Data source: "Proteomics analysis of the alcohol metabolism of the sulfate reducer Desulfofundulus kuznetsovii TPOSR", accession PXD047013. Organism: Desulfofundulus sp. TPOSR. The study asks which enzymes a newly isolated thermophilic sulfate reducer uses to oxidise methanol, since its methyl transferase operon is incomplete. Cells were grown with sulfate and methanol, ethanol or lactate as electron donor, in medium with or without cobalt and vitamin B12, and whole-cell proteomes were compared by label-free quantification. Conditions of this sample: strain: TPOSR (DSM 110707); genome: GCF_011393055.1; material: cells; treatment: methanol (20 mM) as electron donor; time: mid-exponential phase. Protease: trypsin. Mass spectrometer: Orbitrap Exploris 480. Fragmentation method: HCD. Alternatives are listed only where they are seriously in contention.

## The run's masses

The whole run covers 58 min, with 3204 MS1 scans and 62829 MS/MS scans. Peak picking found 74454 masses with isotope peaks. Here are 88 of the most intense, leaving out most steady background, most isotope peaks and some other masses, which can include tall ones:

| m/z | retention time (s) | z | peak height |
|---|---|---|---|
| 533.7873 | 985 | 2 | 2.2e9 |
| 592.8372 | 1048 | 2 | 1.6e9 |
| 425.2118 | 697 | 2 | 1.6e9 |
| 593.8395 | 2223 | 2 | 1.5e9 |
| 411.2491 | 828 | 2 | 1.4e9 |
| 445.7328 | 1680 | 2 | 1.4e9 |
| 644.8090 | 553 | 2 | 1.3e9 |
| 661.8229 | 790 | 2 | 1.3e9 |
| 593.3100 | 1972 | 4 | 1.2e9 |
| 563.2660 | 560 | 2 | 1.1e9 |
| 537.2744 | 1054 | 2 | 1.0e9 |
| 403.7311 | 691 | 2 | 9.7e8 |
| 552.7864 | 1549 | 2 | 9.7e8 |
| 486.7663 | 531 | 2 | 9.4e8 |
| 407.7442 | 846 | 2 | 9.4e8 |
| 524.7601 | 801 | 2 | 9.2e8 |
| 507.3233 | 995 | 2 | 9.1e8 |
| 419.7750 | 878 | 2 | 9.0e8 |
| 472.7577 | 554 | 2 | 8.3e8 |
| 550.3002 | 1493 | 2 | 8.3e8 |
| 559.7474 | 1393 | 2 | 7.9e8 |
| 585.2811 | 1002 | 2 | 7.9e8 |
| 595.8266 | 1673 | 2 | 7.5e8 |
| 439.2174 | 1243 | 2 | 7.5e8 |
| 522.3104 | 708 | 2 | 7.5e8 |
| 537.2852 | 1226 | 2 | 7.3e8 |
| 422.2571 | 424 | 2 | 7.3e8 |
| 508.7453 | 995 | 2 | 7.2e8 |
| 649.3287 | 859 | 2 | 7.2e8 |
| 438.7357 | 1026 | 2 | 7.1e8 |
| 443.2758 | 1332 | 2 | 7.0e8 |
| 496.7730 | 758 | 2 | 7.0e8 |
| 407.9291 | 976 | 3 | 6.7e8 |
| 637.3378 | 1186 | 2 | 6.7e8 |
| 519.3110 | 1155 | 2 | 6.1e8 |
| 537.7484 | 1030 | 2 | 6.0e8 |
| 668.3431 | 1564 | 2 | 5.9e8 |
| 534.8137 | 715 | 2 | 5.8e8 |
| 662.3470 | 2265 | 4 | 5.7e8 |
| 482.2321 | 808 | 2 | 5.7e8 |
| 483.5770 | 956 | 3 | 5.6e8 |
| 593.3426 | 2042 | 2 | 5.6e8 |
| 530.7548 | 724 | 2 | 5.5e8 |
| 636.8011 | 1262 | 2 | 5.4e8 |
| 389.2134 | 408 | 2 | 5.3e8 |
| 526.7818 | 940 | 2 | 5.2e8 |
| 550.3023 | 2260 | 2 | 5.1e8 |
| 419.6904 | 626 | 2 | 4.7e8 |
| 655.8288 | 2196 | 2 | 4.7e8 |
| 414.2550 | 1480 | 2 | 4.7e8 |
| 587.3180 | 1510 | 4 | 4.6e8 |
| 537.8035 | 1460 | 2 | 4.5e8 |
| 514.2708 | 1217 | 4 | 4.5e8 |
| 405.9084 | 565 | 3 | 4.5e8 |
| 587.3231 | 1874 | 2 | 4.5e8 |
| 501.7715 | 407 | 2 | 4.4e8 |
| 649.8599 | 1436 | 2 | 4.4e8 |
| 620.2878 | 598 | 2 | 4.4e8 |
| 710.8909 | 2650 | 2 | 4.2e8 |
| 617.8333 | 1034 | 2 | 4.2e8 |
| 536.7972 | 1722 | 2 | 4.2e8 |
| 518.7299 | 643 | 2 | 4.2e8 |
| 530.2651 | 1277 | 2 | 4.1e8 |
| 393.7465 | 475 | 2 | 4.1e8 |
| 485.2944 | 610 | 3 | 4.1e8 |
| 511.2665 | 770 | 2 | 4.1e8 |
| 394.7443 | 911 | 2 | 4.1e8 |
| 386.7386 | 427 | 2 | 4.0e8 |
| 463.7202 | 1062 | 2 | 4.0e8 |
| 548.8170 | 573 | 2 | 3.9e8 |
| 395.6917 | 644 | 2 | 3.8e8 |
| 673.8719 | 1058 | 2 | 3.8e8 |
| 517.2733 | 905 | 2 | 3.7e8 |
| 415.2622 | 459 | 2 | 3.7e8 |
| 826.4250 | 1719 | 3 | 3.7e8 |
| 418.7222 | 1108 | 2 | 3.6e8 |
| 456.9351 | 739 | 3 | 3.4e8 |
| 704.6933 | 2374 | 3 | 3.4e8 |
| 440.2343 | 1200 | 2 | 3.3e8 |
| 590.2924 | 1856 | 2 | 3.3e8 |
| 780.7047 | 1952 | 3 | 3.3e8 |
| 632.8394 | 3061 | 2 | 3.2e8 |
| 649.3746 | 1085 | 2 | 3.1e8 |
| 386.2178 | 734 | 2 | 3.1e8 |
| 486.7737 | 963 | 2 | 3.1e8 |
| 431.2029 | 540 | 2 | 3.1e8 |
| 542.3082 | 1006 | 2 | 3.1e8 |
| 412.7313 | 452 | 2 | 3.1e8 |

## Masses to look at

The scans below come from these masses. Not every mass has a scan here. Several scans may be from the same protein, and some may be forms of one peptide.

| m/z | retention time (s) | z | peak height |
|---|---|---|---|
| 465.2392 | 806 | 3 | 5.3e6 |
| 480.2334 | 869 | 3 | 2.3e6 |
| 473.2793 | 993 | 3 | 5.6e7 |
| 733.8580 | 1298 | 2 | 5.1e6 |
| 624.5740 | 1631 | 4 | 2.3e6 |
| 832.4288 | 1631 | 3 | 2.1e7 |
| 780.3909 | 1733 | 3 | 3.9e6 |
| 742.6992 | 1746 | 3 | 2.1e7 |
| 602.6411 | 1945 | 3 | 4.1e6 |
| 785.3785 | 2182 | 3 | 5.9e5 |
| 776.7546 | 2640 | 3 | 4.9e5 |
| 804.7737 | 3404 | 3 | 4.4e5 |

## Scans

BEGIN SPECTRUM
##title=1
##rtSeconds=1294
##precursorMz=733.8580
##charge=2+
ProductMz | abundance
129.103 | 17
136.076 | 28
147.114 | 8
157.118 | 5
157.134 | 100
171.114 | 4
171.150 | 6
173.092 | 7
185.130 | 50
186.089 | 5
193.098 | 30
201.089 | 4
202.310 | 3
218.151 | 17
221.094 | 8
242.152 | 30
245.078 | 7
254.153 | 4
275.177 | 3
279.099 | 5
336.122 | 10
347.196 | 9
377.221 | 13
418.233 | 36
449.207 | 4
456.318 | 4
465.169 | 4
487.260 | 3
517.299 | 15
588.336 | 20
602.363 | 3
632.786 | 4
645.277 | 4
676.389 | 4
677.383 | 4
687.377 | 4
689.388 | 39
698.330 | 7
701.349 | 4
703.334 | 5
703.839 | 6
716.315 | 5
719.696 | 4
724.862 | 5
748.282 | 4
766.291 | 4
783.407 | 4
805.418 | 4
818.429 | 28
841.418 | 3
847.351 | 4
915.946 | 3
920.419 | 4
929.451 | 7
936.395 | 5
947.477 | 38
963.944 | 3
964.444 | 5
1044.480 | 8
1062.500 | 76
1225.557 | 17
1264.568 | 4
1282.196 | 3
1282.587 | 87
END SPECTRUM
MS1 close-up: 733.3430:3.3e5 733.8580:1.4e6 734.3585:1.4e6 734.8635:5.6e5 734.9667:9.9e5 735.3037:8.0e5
Likeliest peptide: ALGYDEETAVAEAK (confidence 99%)
Annotated peaks: 157.134 [a2], 1282.587 [y12], 1062.500 [y10], 185.130 [b2], 689.388 [y7], 947.477 [y9], 418.233 [y4], 193.098 [int. GY-CO], 242.152 [b3], 818.429 [y8], 136.076 [imm(Y)], 588.336 [y6], 1225.557 [y11], 218.151 [y2], 129.103 [y1-H2O], 517.299 [y5], 336.122 [int. GYD], 347.196 [y3], 221.094 [int. GY], 147.114 [y1], 1044.480 [y10-H2O], 245.078 [int. DE], 929.451 [y9-H2O], 698.330 [y13 2+], 173.092 [int. TA], 724.862 [precursor-H2O 2+], 279.099 [int. YD], 449.207 [int. LGYD], 632.786 [y12-H2O 2+], 171.114 [int. LG], 201.089 [int. AE], 1264.568 [y12-H2O]

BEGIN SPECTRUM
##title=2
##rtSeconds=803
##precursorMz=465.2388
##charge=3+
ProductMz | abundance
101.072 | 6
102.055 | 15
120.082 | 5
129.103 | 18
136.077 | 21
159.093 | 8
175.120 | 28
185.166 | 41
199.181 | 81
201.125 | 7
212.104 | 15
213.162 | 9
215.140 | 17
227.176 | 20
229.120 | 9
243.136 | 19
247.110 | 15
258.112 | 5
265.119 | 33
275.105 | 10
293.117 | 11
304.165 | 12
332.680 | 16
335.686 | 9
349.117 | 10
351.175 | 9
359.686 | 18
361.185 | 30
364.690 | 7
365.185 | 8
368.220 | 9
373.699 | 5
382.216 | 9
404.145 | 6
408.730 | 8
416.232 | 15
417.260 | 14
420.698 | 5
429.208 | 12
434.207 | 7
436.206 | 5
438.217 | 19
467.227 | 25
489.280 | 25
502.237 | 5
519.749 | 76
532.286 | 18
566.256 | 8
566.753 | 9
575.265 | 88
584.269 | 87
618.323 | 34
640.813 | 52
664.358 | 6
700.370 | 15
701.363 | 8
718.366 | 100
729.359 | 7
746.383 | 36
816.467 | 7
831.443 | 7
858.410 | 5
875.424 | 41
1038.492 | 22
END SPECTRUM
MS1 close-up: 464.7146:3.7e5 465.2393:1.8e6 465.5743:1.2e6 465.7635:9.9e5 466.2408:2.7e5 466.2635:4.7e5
Likeliest peptide: LLEYEQEKGER (confidence 99%)
Annotated peaks: 575.265 [y9-H2O 2+], 584.269 [y9 2+], 199.181 [a2], 519.749 [y8 2+], 640.813 [y10 2+], 875.424 [y7], 746.383 [y6], 618.323 [y5], 265.119 [int. EY-CO], 361.185 [y3], 175.120 [y1], 489.280 [y4], 1038.492 [y8], 136.077 [imm(Y)], 227.176 [b2], 438.217 [y7 2+], 243.136 [int. LE], 215.140 [int. LE-CO], 102.055 [imm(E)], 304.165 [y2], 429.208 [y7-H2O 2+], 293.117 [int. EY], 275.105 [int. EY-H2O], 365.185 [y6-NH3 2+], 364.690 [y6-H2O 2+], 729.359 [y6-NH3], 101.072 [imm(Q)], 258.112 [int. EQ], 373.699 [y6 2+]

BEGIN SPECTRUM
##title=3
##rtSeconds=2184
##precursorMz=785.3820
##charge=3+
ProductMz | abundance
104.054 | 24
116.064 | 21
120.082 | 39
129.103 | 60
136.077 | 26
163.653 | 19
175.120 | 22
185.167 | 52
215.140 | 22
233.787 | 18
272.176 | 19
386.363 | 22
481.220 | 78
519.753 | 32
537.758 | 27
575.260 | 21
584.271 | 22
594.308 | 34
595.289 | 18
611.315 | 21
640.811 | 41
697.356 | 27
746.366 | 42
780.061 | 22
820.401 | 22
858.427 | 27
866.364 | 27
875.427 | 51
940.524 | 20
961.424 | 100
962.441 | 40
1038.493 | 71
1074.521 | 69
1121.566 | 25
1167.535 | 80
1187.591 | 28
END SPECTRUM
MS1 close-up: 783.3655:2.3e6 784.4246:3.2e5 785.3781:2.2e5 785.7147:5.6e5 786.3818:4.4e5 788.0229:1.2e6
Against scan 2, this peptide measures about 960.43 Da heavier. Shared peaks include that scan's y1, y7, y8, y8 2+, y9 2+ and y10 2+. Moved by the same mass: scan 2's b2 to 1187.591 (b10 here).
Likeliest peptide: NGRNFWADLLEYEQEKGER (confidence 90%)
Annotated peaks: 961.424 [b8], 1167.535 [y9], 481.220 [b8 2+], 1038.493 [y8], 1074.521 [b9], 875.427 [y7], 746.366 [y12-NH3 2+], 640.811 [y10 2+], 120.082 [imm(F)], 594.308 [b10 2+], 519.753 [y8 2+], 1187.591 [b10], 697.356 [y11 2+], 537.758 [b9 2+], 136.077 [imm(Y)], 584.271 [y9 2+], 175.120 [y1], 575.260 [y9-H2O 2+]

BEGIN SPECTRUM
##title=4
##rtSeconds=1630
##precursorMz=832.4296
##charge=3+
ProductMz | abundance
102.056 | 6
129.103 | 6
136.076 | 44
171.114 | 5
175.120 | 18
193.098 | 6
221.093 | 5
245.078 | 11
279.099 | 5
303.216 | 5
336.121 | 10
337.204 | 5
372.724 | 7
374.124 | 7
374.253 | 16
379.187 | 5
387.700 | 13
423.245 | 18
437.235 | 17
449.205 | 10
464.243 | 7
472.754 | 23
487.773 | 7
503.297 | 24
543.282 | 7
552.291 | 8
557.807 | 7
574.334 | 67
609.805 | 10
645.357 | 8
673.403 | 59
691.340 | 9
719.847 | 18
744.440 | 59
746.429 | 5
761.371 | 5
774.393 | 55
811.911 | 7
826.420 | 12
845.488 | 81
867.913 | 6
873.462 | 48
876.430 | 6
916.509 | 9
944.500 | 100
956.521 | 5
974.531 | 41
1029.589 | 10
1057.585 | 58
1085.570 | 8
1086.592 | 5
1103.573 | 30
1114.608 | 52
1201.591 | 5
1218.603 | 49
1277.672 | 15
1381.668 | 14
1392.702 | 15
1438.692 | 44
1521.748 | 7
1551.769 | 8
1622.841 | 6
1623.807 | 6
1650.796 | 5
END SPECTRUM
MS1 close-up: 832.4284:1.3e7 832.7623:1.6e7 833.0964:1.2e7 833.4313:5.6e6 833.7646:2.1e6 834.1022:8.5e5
Likeliest peptide: IRNFNEVALGYDEETAVAEAKR (confidence 99%)
Annotated peaks: 944.500 [b8], 845.488 [y8], 574.334 [y5], 744.440 [y7], 673.403 [y6], 1057.585 [b9], 774.393 [b6], 1114.608 [b10], 1218.603 [y11], 873.462 [b7], 136.076 [imm(Y)], 1438.692 [y13], 974.531 [y9], 1103.573 [y10], 503.297 [y4], 472.754 [b8 2+], 423.245 [y8 2+], 719.847 [y13 2+], 175.120 [y1], 437.235 [b7 2+], 374.253 [y3], 1277.672 [b11], 1392.702 [b12], 1381.668 [y12], 387.700 [b6 2+], 826.420 [precursor-H2O 3+], 245.078 [int. DE], 336.121 [int. GYD], 609.805 [y11 2+], 1029.589 [a9], 449.205 [int. LGYD], 691.340 [y12 2+], 916.509 [a8], 552.291 [y10 2+], 1085.570 [y10-H2O], 1551.769 [y14], 645.357 [b5], 374.124 [int. DEE], 543.282 [y10-H2O 2+], 464.243 [b8-NH3 2+], 811.911 [y15 2+], 557.807 [b10 2+], 487.773 [y9 2+], 1521.748 [b13], 372.724 [y7 2+], 193.098 [int. GY-CO], 102.056 [imm(E)], 867.913 [b15-NH3 2+], 303.216 [y2], 956.521 [y9-H2O], 337.204 [y6 2+], 1650.796 [b14], 221.093 [int. GY], 279.099 [int. YD], 171.114 [int. VA], 761.371 [b13 2+], 379.187 [b6-NH3 2+]

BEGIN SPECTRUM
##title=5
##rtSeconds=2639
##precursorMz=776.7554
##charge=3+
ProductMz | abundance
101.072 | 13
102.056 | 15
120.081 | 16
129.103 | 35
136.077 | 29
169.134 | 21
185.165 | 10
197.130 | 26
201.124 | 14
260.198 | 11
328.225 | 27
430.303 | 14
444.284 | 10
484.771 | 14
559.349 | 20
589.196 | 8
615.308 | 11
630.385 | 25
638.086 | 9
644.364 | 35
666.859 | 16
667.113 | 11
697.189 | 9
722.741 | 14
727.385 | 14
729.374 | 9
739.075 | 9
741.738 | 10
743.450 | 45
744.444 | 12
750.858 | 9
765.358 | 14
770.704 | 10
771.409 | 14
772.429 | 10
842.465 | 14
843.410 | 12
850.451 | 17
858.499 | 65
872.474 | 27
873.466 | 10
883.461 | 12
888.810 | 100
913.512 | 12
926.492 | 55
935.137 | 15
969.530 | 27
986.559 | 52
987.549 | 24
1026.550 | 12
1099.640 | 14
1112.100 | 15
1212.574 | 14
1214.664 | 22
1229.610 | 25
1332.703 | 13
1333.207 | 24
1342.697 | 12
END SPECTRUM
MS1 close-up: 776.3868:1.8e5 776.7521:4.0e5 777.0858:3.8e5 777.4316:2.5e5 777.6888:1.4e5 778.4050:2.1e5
Likeliest peptide: KTTIAEVENQDLQDLAEGLLK (confidence 99%)
Annotated peaks: 858.499 [y8], 986.559 [y9], 129.103 [y1-H2O], 644.364 [b6], 872.474 [b8], 969.530 [y9-NH3], 1229.610 [b11], 630.385 [y6], 1214.664 [y11], 559.349 [y5], 102.056 [imm(E)], 484.771 [y9-H2O 2+], 430.303 [y4], 1212.574 [b11-NH3], 1099.640 [y10], 101.072 [imm(Q)], 1342.697 [b12], 260.198 [y2], 615.308 [b11 2+], 444.284 [b4]

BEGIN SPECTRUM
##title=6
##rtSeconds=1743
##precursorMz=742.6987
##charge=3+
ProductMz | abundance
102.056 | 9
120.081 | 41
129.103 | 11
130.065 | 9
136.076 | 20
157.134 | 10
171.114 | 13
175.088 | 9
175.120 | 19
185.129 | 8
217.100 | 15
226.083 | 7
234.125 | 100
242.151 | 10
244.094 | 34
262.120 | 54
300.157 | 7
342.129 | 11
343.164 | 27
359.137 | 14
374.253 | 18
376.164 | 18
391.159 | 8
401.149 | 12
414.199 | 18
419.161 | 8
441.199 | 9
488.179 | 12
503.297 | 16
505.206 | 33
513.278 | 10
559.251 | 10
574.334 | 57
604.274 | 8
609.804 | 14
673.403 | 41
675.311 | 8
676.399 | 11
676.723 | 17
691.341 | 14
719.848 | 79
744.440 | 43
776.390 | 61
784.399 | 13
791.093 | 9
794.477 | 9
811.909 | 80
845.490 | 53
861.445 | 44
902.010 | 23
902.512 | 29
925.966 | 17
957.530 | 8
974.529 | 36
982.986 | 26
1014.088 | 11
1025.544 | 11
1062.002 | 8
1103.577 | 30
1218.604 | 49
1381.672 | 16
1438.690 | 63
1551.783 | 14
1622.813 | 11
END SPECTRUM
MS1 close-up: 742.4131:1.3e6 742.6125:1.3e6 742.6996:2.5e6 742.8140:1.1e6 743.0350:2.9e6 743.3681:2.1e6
Compared with scan 4, this peptide measures about 269.19 Da lighter. Recurring here: scan 4's y11, y11 2+, y12, y12 2+, y13, y13 2+, y14 and y15 2+. Shifted by that mass: scan 4's b5 to 376.164 (b3 here), b6 to 505.206 (b4 here), b7 to 604.274 (b5 here), b8 to 675.311 (b6 here).
Likeliest peptide: NFNEVALGYDEETAVAEAKR (confidence 99%)
Annotated peaks: 234.125 [a2], 811.909 [y15 2+], 719.848 [y13 2+], 1438.690 [y13], 776.390 [y14 2+], 574.334 [y5], 262.120 [b2], 845.490 [y8], 1218.604 [y11], 861.445 [y16 2+], 744.440 [y7], 673.403 [y6], 120.081 [imm(F)], 974.529 [y9], 244.094 [int. NE], 505.206 [b4], 1103.577 [y10], 343.164 [int. NEV], 982.986 [y18 2+], 136.076 [imm(Y)], 175.120 [y1], 376.164 [b3], 374.253 [y3], 414.199 [int. NEVA], 925.966 [y17 2+], 1381.672 [y12], 503.297 [y4], 359.137 [b3-NH3], 691.341 [y12 2+], 1551.783 [y14], 609.804 [y11 2+], 171.114 [int. VA], 488.179 [b4-NH3], 1622.813 [y15], 242.151 [int. ALG], 157.134 [int. AL-CO], 102.056 [imm(E)], 185.129 [int. AL], 604.274 [b5], 675.311 [b6], 300.157 [int. EVA], 226.083 [int. NE-H2O]

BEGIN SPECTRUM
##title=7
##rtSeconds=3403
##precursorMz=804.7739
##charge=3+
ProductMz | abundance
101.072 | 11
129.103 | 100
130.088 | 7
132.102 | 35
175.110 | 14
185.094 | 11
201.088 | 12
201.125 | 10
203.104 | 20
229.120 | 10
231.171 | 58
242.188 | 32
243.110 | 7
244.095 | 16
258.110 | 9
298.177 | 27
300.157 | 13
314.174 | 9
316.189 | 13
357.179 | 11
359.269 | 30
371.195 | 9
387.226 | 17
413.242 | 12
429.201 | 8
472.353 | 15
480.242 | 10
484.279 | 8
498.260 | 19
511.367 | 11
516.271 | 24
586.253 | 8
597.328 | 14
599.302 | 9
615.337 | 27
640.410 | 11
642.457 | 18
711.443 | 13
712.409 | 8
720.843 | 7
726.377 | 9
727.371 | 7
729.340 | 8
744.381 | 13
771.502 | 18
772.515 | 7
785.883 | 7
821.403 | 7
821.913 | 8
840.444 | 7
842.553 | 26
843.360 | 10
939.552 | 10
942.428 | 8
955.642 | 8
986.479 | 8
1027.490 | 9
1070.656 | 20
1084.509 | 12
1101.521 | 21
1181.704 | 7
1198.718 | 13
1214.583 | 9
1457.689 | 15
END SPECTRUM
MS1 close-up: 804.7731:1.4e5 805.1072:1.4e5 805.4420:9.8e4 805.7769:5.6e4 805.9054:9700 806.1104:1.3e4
Likeliest peptide: TTIAEVENQDLQDLAEGLLKVI (confidence 99%)
Annotated peaks: 231.171 [y2], 132.102 [y1], 242.188 [int. LK], 359.269 [y3], 615.337 [b6], 298.177 [b3-H2O], 842.553 [y8], 516.271 [b5], 1101.521 [b10], 203.104 [b2], 1070.656 [y10], 498.260 [b5-H2O], 771.502 [y7], 642.457 [y6], 387.226 [b4], 244.095 [int. EN], 1457.689 [b13], 472.353 [y4], 175.110 [a2], 597.328 [b6-H2O], 316.189 [b3], 300.157 [int. AEV], 744.381 [b7], 1198.718 [y11], 201.088 [int. AE], 413.242 [int. IAEV], 357.179 [int. QDL], 101.072 [imm(Q)], 185.094 [b2-H2O], 201.125 [int. EV-CO], 229.120 [int. EV], 371.195 [int. LAEG], 1214.583 [b11], 726.377 [b7-H2O], 258.110 [int. AEG], 314.174 [int. IAE], 429.201 [int. AEVE], 986.479 [b9], 955.642 [y9], 1181.704 [y11-NH3], 243.110 [int. NQ]

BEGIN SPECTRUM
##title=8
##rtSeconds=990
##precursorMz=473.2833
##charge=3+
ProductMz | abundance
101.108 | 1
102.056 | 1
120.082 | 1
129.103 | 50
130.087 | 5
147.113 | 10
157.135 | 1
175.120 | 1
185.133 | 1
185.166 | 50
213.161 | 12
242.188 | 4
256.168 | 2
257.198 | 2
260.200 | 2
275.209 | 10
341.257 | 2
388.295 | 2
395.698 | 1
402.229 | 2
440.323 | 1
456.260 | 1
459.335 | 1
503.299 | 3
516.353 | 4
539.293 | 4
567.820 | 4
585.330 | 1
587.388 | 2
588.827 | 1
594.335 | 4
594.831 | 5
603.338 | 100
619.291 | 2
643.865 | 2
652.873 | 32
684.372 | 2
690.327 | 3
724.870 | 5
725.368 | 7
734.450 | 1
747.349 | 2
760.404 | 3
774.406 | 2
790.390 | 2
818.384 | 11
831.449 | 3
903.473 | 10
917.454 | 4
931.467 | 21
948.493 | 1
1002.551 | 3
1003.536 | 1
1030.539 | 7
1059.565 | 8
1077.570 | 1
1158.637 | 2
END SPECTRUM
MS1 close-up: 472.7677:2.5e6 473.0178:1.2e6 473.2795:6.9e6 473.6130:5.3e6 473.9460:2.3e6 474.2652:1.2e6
Likeliest peptide: LVAERDFAGAIKK (confidence 90%)
Annotated peaks: 603.338 [y11 2+], 129.103 [y1-H2O], 185.166 [a2], 652.873 [y12 2+], 213.161 [b2], 147.113 [y1], 275.209 [y2], 1030.539 [b10], 594.831 [y11-NH3 2+], 130.087 [y1-NH3], 516.353 [y5], 242.188 [int. IK], 567.820 [y10 2+], 594.335 [y11-H2O 2+], 503.299 [y9 2+], 587.388 [y6], 643.865 [y12-H2O 2+], 257.198 [y2-H2O], 388.295 [y3], 684.372 [b6], 459.335 [y4], 120.082 [imm(F)], 456.260 [int. VAER], 101.108 [imm(K)], 102.056 [imm(E)]

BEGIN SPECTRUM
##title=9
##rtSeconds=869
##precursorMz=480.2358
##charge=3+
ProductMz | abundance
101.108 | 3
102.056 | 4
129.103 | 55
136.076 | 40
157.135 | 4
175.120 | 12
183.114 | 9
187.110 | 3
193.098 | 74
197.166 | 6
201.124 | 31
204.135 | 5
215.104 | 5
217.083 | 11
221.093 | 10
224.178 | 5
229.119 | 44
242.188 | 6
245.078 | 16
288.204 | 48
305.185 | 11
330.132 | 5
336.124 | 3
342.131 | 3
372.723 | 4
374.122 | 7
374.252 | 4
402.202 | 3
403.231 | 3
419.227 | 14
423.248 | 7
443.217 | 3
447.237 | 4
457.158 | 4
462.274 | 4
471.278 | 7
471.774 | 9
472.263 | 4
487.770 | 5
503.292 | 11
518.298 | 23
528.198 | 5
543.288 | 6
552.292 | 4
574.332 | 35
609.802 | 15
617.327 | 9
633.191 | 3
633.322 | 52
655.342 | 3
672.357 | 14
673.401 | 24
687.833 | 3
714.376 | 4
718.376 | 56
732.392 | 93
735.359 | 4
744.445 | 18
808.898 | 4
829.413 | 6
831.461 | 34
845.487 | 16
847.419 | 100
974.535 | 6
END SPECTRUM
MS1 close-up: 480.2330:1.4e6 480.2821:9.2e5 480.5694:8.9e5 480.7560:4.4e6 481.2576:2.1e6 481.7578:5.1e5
Compared with scan 6, this peptide measures about 787.39 Da lighter. Shared peaks include that scan's y3, y4, y5, y6, y7, y8, y9 and y11 2+.
Likeliest peptide: GYDEETAVAEAKR (confidence 99%)
Annotated peaks: 193.098 [a2], 136.076 [imm(Y)], 574.332 [y5], 673.401 [y6], 744.445 [y7], 845.487 [y8], 609.802 [y11 2+], 175.120 [y1], 503.292 [y4], 221.093 [b2], 374.122 [int. DEE], 423.248 [y8 2+], 974.535 [y9], 543.288 [y10-H2O 2+], 487.770 [y9 2+], 102.056 [imm(E)], 374.252 [y3], 552.292 [y10 2+], 372.723 [y7 2+], 101.108 [imm(K)], 336.124 [b3]

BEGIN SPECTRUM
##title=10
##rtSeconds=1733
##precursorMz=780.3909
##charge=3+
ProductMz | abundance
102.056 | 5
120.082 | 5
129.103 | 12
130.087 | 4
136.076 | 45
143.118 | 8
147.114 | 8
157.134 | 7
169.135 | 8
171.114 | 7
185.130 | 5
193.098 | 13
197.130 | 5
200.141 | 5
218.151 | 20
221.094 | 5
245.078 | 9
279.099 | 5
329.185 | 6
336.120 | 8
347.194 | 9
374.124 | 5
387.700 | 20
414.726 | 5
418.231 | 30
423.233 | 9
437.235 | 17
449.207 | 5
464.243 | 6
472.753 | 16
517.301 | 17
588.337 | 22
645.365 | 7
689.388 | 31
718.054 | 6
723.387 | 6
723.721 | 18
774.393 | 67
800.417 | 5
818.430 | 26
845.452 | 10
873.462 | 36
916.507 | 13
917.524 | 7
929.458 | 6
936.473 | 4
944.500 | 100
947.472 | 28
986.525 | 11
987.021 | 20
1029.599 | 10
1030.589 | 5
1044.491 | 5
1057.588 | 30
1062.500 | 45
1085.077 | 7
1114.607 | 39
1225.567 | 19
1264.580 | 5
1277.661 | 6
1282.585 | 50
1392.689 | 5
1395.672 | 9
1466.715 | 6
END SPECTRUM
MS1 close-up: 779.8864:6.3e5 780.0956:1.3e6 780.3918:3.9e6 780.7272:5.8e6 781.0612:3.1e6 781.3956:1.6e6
Relative to scan 4, this peptide measures about 156.12 Da lighter. Recurring here: scan 4's b7, b7 2+, b8, b8 2+, b9, b10, b11 and b12. Moved by the same mass: that scan's y7 to 588.337 (y6 here), y8 to 689.388 (y7 here), y9 to 818.430 (y8 here), y10 to 947.472 (y9 here), y11 to 1062.500 (y10 here).
Likeliest peptide: IRNFNEVALGYDEETAVAEAK (confidence 99%)
Annotated peaks: 944.500 [b8], 774.393 [b6], 1282.585 [y12], 136.076 [imm(Y)], 1062.500 [y10], 1114.607 [b10], 873.462 [b7], 689.388 [y7], 418.231 [y4], 1057.588 [b9], 947.472 [y9], 818.430 [y8], 588.337 [y6], 387.700 [b6 2+], 218.151 [y2], 1225.567 [y11], 437.235 [b7 2+], 517.301 [y5], 472.753 [b8 2+], 916.507 [a8], 193.098 [int. GY-CO], 129.103 [y1-H2O], 347.194 [y3], 1395.672 [y13], 245.078 [int. DE], 336.120 [int. GYD], 147.114 [y1], 143.118 [int. VA-CO], 171.114 [int. VA], 157.134 [int. AL-CO], 929.458 [y9-H2O], 1277.661 [b11], 464.243 [b8-NH3 2+], 1466.715 [y14], 329.185 [y3-H2O], 449.207 [int. LGYD], 102.056 [imm(E)], 1044.491 [y10-H2O], 221.094 [int. GY], 279.099 [int. YD], 185.130 [int. AL], 120.082 [imm(F)], 200.141 [y2-H2O], 1264.580 [y12-H2O], 374.124 [int. DEE], 1392.689 [b12], 800.417 [y8-H2O], 130.087 [y1-NH3]

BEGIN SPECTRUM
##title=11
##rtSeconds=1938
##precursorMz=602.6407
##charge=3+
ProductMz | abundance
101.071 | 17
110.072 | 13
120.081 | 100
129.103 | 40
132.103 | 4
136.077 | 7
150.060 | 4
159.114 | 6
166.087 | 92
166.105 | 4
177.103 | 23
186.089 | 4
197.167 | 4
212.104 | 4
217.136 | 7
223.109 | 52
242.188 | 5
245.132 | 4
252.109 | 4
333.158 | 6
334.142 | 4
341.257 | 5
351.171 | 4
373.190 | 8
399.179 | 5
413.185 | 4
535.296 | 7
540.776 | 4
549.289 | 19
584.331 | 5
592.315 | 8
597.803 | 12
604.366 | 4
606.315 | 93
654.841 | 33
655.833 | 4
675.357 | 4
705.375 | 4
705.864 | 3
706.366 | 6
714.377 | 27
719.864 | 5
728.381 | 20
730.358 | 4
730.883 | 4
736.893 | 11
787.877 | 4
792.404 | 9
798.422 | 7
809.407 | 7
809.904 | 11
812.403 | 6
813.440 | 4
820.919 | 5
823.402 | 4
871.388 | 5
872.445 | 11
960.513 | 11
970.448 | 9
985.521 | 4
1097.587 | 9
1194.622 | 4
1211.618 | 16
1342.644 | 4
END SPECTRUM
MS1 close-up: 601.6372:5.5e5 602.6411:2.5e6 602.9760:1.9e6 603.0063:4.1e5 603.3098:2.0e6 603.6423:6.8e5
Likeliest peptide: KIVNETQFHNPFQGF (confidence 99%)
Annotated peaks: 120.081 [imm(F)], 606.315 [b10 2+], 166.087 [y1], 223.109 [y2], 654.841 [b11 2+], 728.381 [b12 2+], 549.289 [b9 2+], 101.071 [imm(Q)], 1211.618 [b10], 110.072 [imm(H)], 597.803 [b10-NH3 2+], 960.513 [b8], 792.404 [b13 2+], 1097.587 [b9], 373.190 [int. PFQ], 217.136 [int. PF-CO], 333.158 [y3-H2O], 812.403 [b14-NH3 2+], 719.864 [b12-NH3 2+], 820.919 [b14 2+], 341.257 [b3], 584.331 [b5], 242.188 [b2], 399.179 [int. FHN], 245.132 [int. PF], 813.440 [b7], 351.171 [y3], 252.109 [int. HN], 334.142 [y3-NH3], 212.104 [int. NP], 540.776 [b9-NH3 2+], 186.089 [int. QG]

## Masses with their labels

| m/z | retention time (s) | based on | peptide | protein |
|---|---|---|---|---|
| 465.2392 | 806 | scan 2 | LLEYEQEKGER | Galactose-1-phosphate uridylyltransferase (A0A1M6DGM1) |
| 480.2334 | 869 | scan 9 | GYDEETAVAEAKR | Glutamate synthase (NADPH/NADH) small chain (A0A1M6I5E3) |
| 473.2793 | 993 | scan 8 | LVAERDFAGAIKK | Glutamate synthase (NADPH/NADH) small chain (A0A1M6I5E3) |
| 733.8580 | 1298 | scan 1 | ALGYDEETAVAEAK | Glutamate synthase (NADPH/NADH) small chain (A0A1M6I5E3) |
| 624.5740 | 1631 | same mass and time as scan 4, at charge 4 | IRNFNEVALGYDEETAVAEAKR | Glutamate synthase (NADPH/NADH) small chain (A0A1M6I5E3) |
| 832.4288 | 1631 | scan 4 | IRNFNEVALGYDEETAVAEAKR | Glutamate synthase (NADPH/NADH) small chain (A0A1M6I5E3) |
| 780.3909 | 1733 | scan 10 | IRNFNEVALGYDEETAVAEAK | Glutamate synthase (NADPH/NADH) small chain (A0A1M6I5E3) |
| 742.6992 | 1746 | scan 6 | NFNEVALGYDEETAVAEAKR | Glutamate synthase (NADPH/NADH) small chain (A0A1M6I5E3) |
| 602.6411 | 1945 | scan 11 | KIVNETQFHNPFQGF | Galactose-1-phosphate uridylyltransferase (A0A1M6DGM1) |
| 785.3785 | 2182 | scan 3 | NGRNFWADLLEYEQEKGER | Galactose-1-phosphate uridylyltransferase (A0A1M6DGM1) |
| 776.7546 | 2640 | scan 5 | KTTIAEVENQDLQDLAEGLLK | Galactose-1-phosphate uridylyltransferase (A0A1M6DGM1) |
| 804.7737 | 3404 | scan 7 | TTIAEVENQDLQDLAEGLLKVI | Galactose-1-phosphate uridylyltransferase (A0A1M6DGM1) |

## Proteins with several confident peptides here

- Scans 1, 4, 6, 8, 9 and 10: 6 peptides of Glutamate synthase (NADPH/NADH) small chain (SAMN02745219_02206, A0A1M6I5E3, Desulfofundulus thermosubterraneus). These scans cover residues 23-44 and 69-81 of its 469 residues.
- Scans 2, 3, 5, 7 and 11: 5 peptides of Galactose-1-phosphate uridylyltransferase (SAMN02745219_00899, A0A1M6DGM1, Desulfofundulus thermosubterraneus). These scans cover residues 7-21, 200-218 and 247-269 of its 342 residues.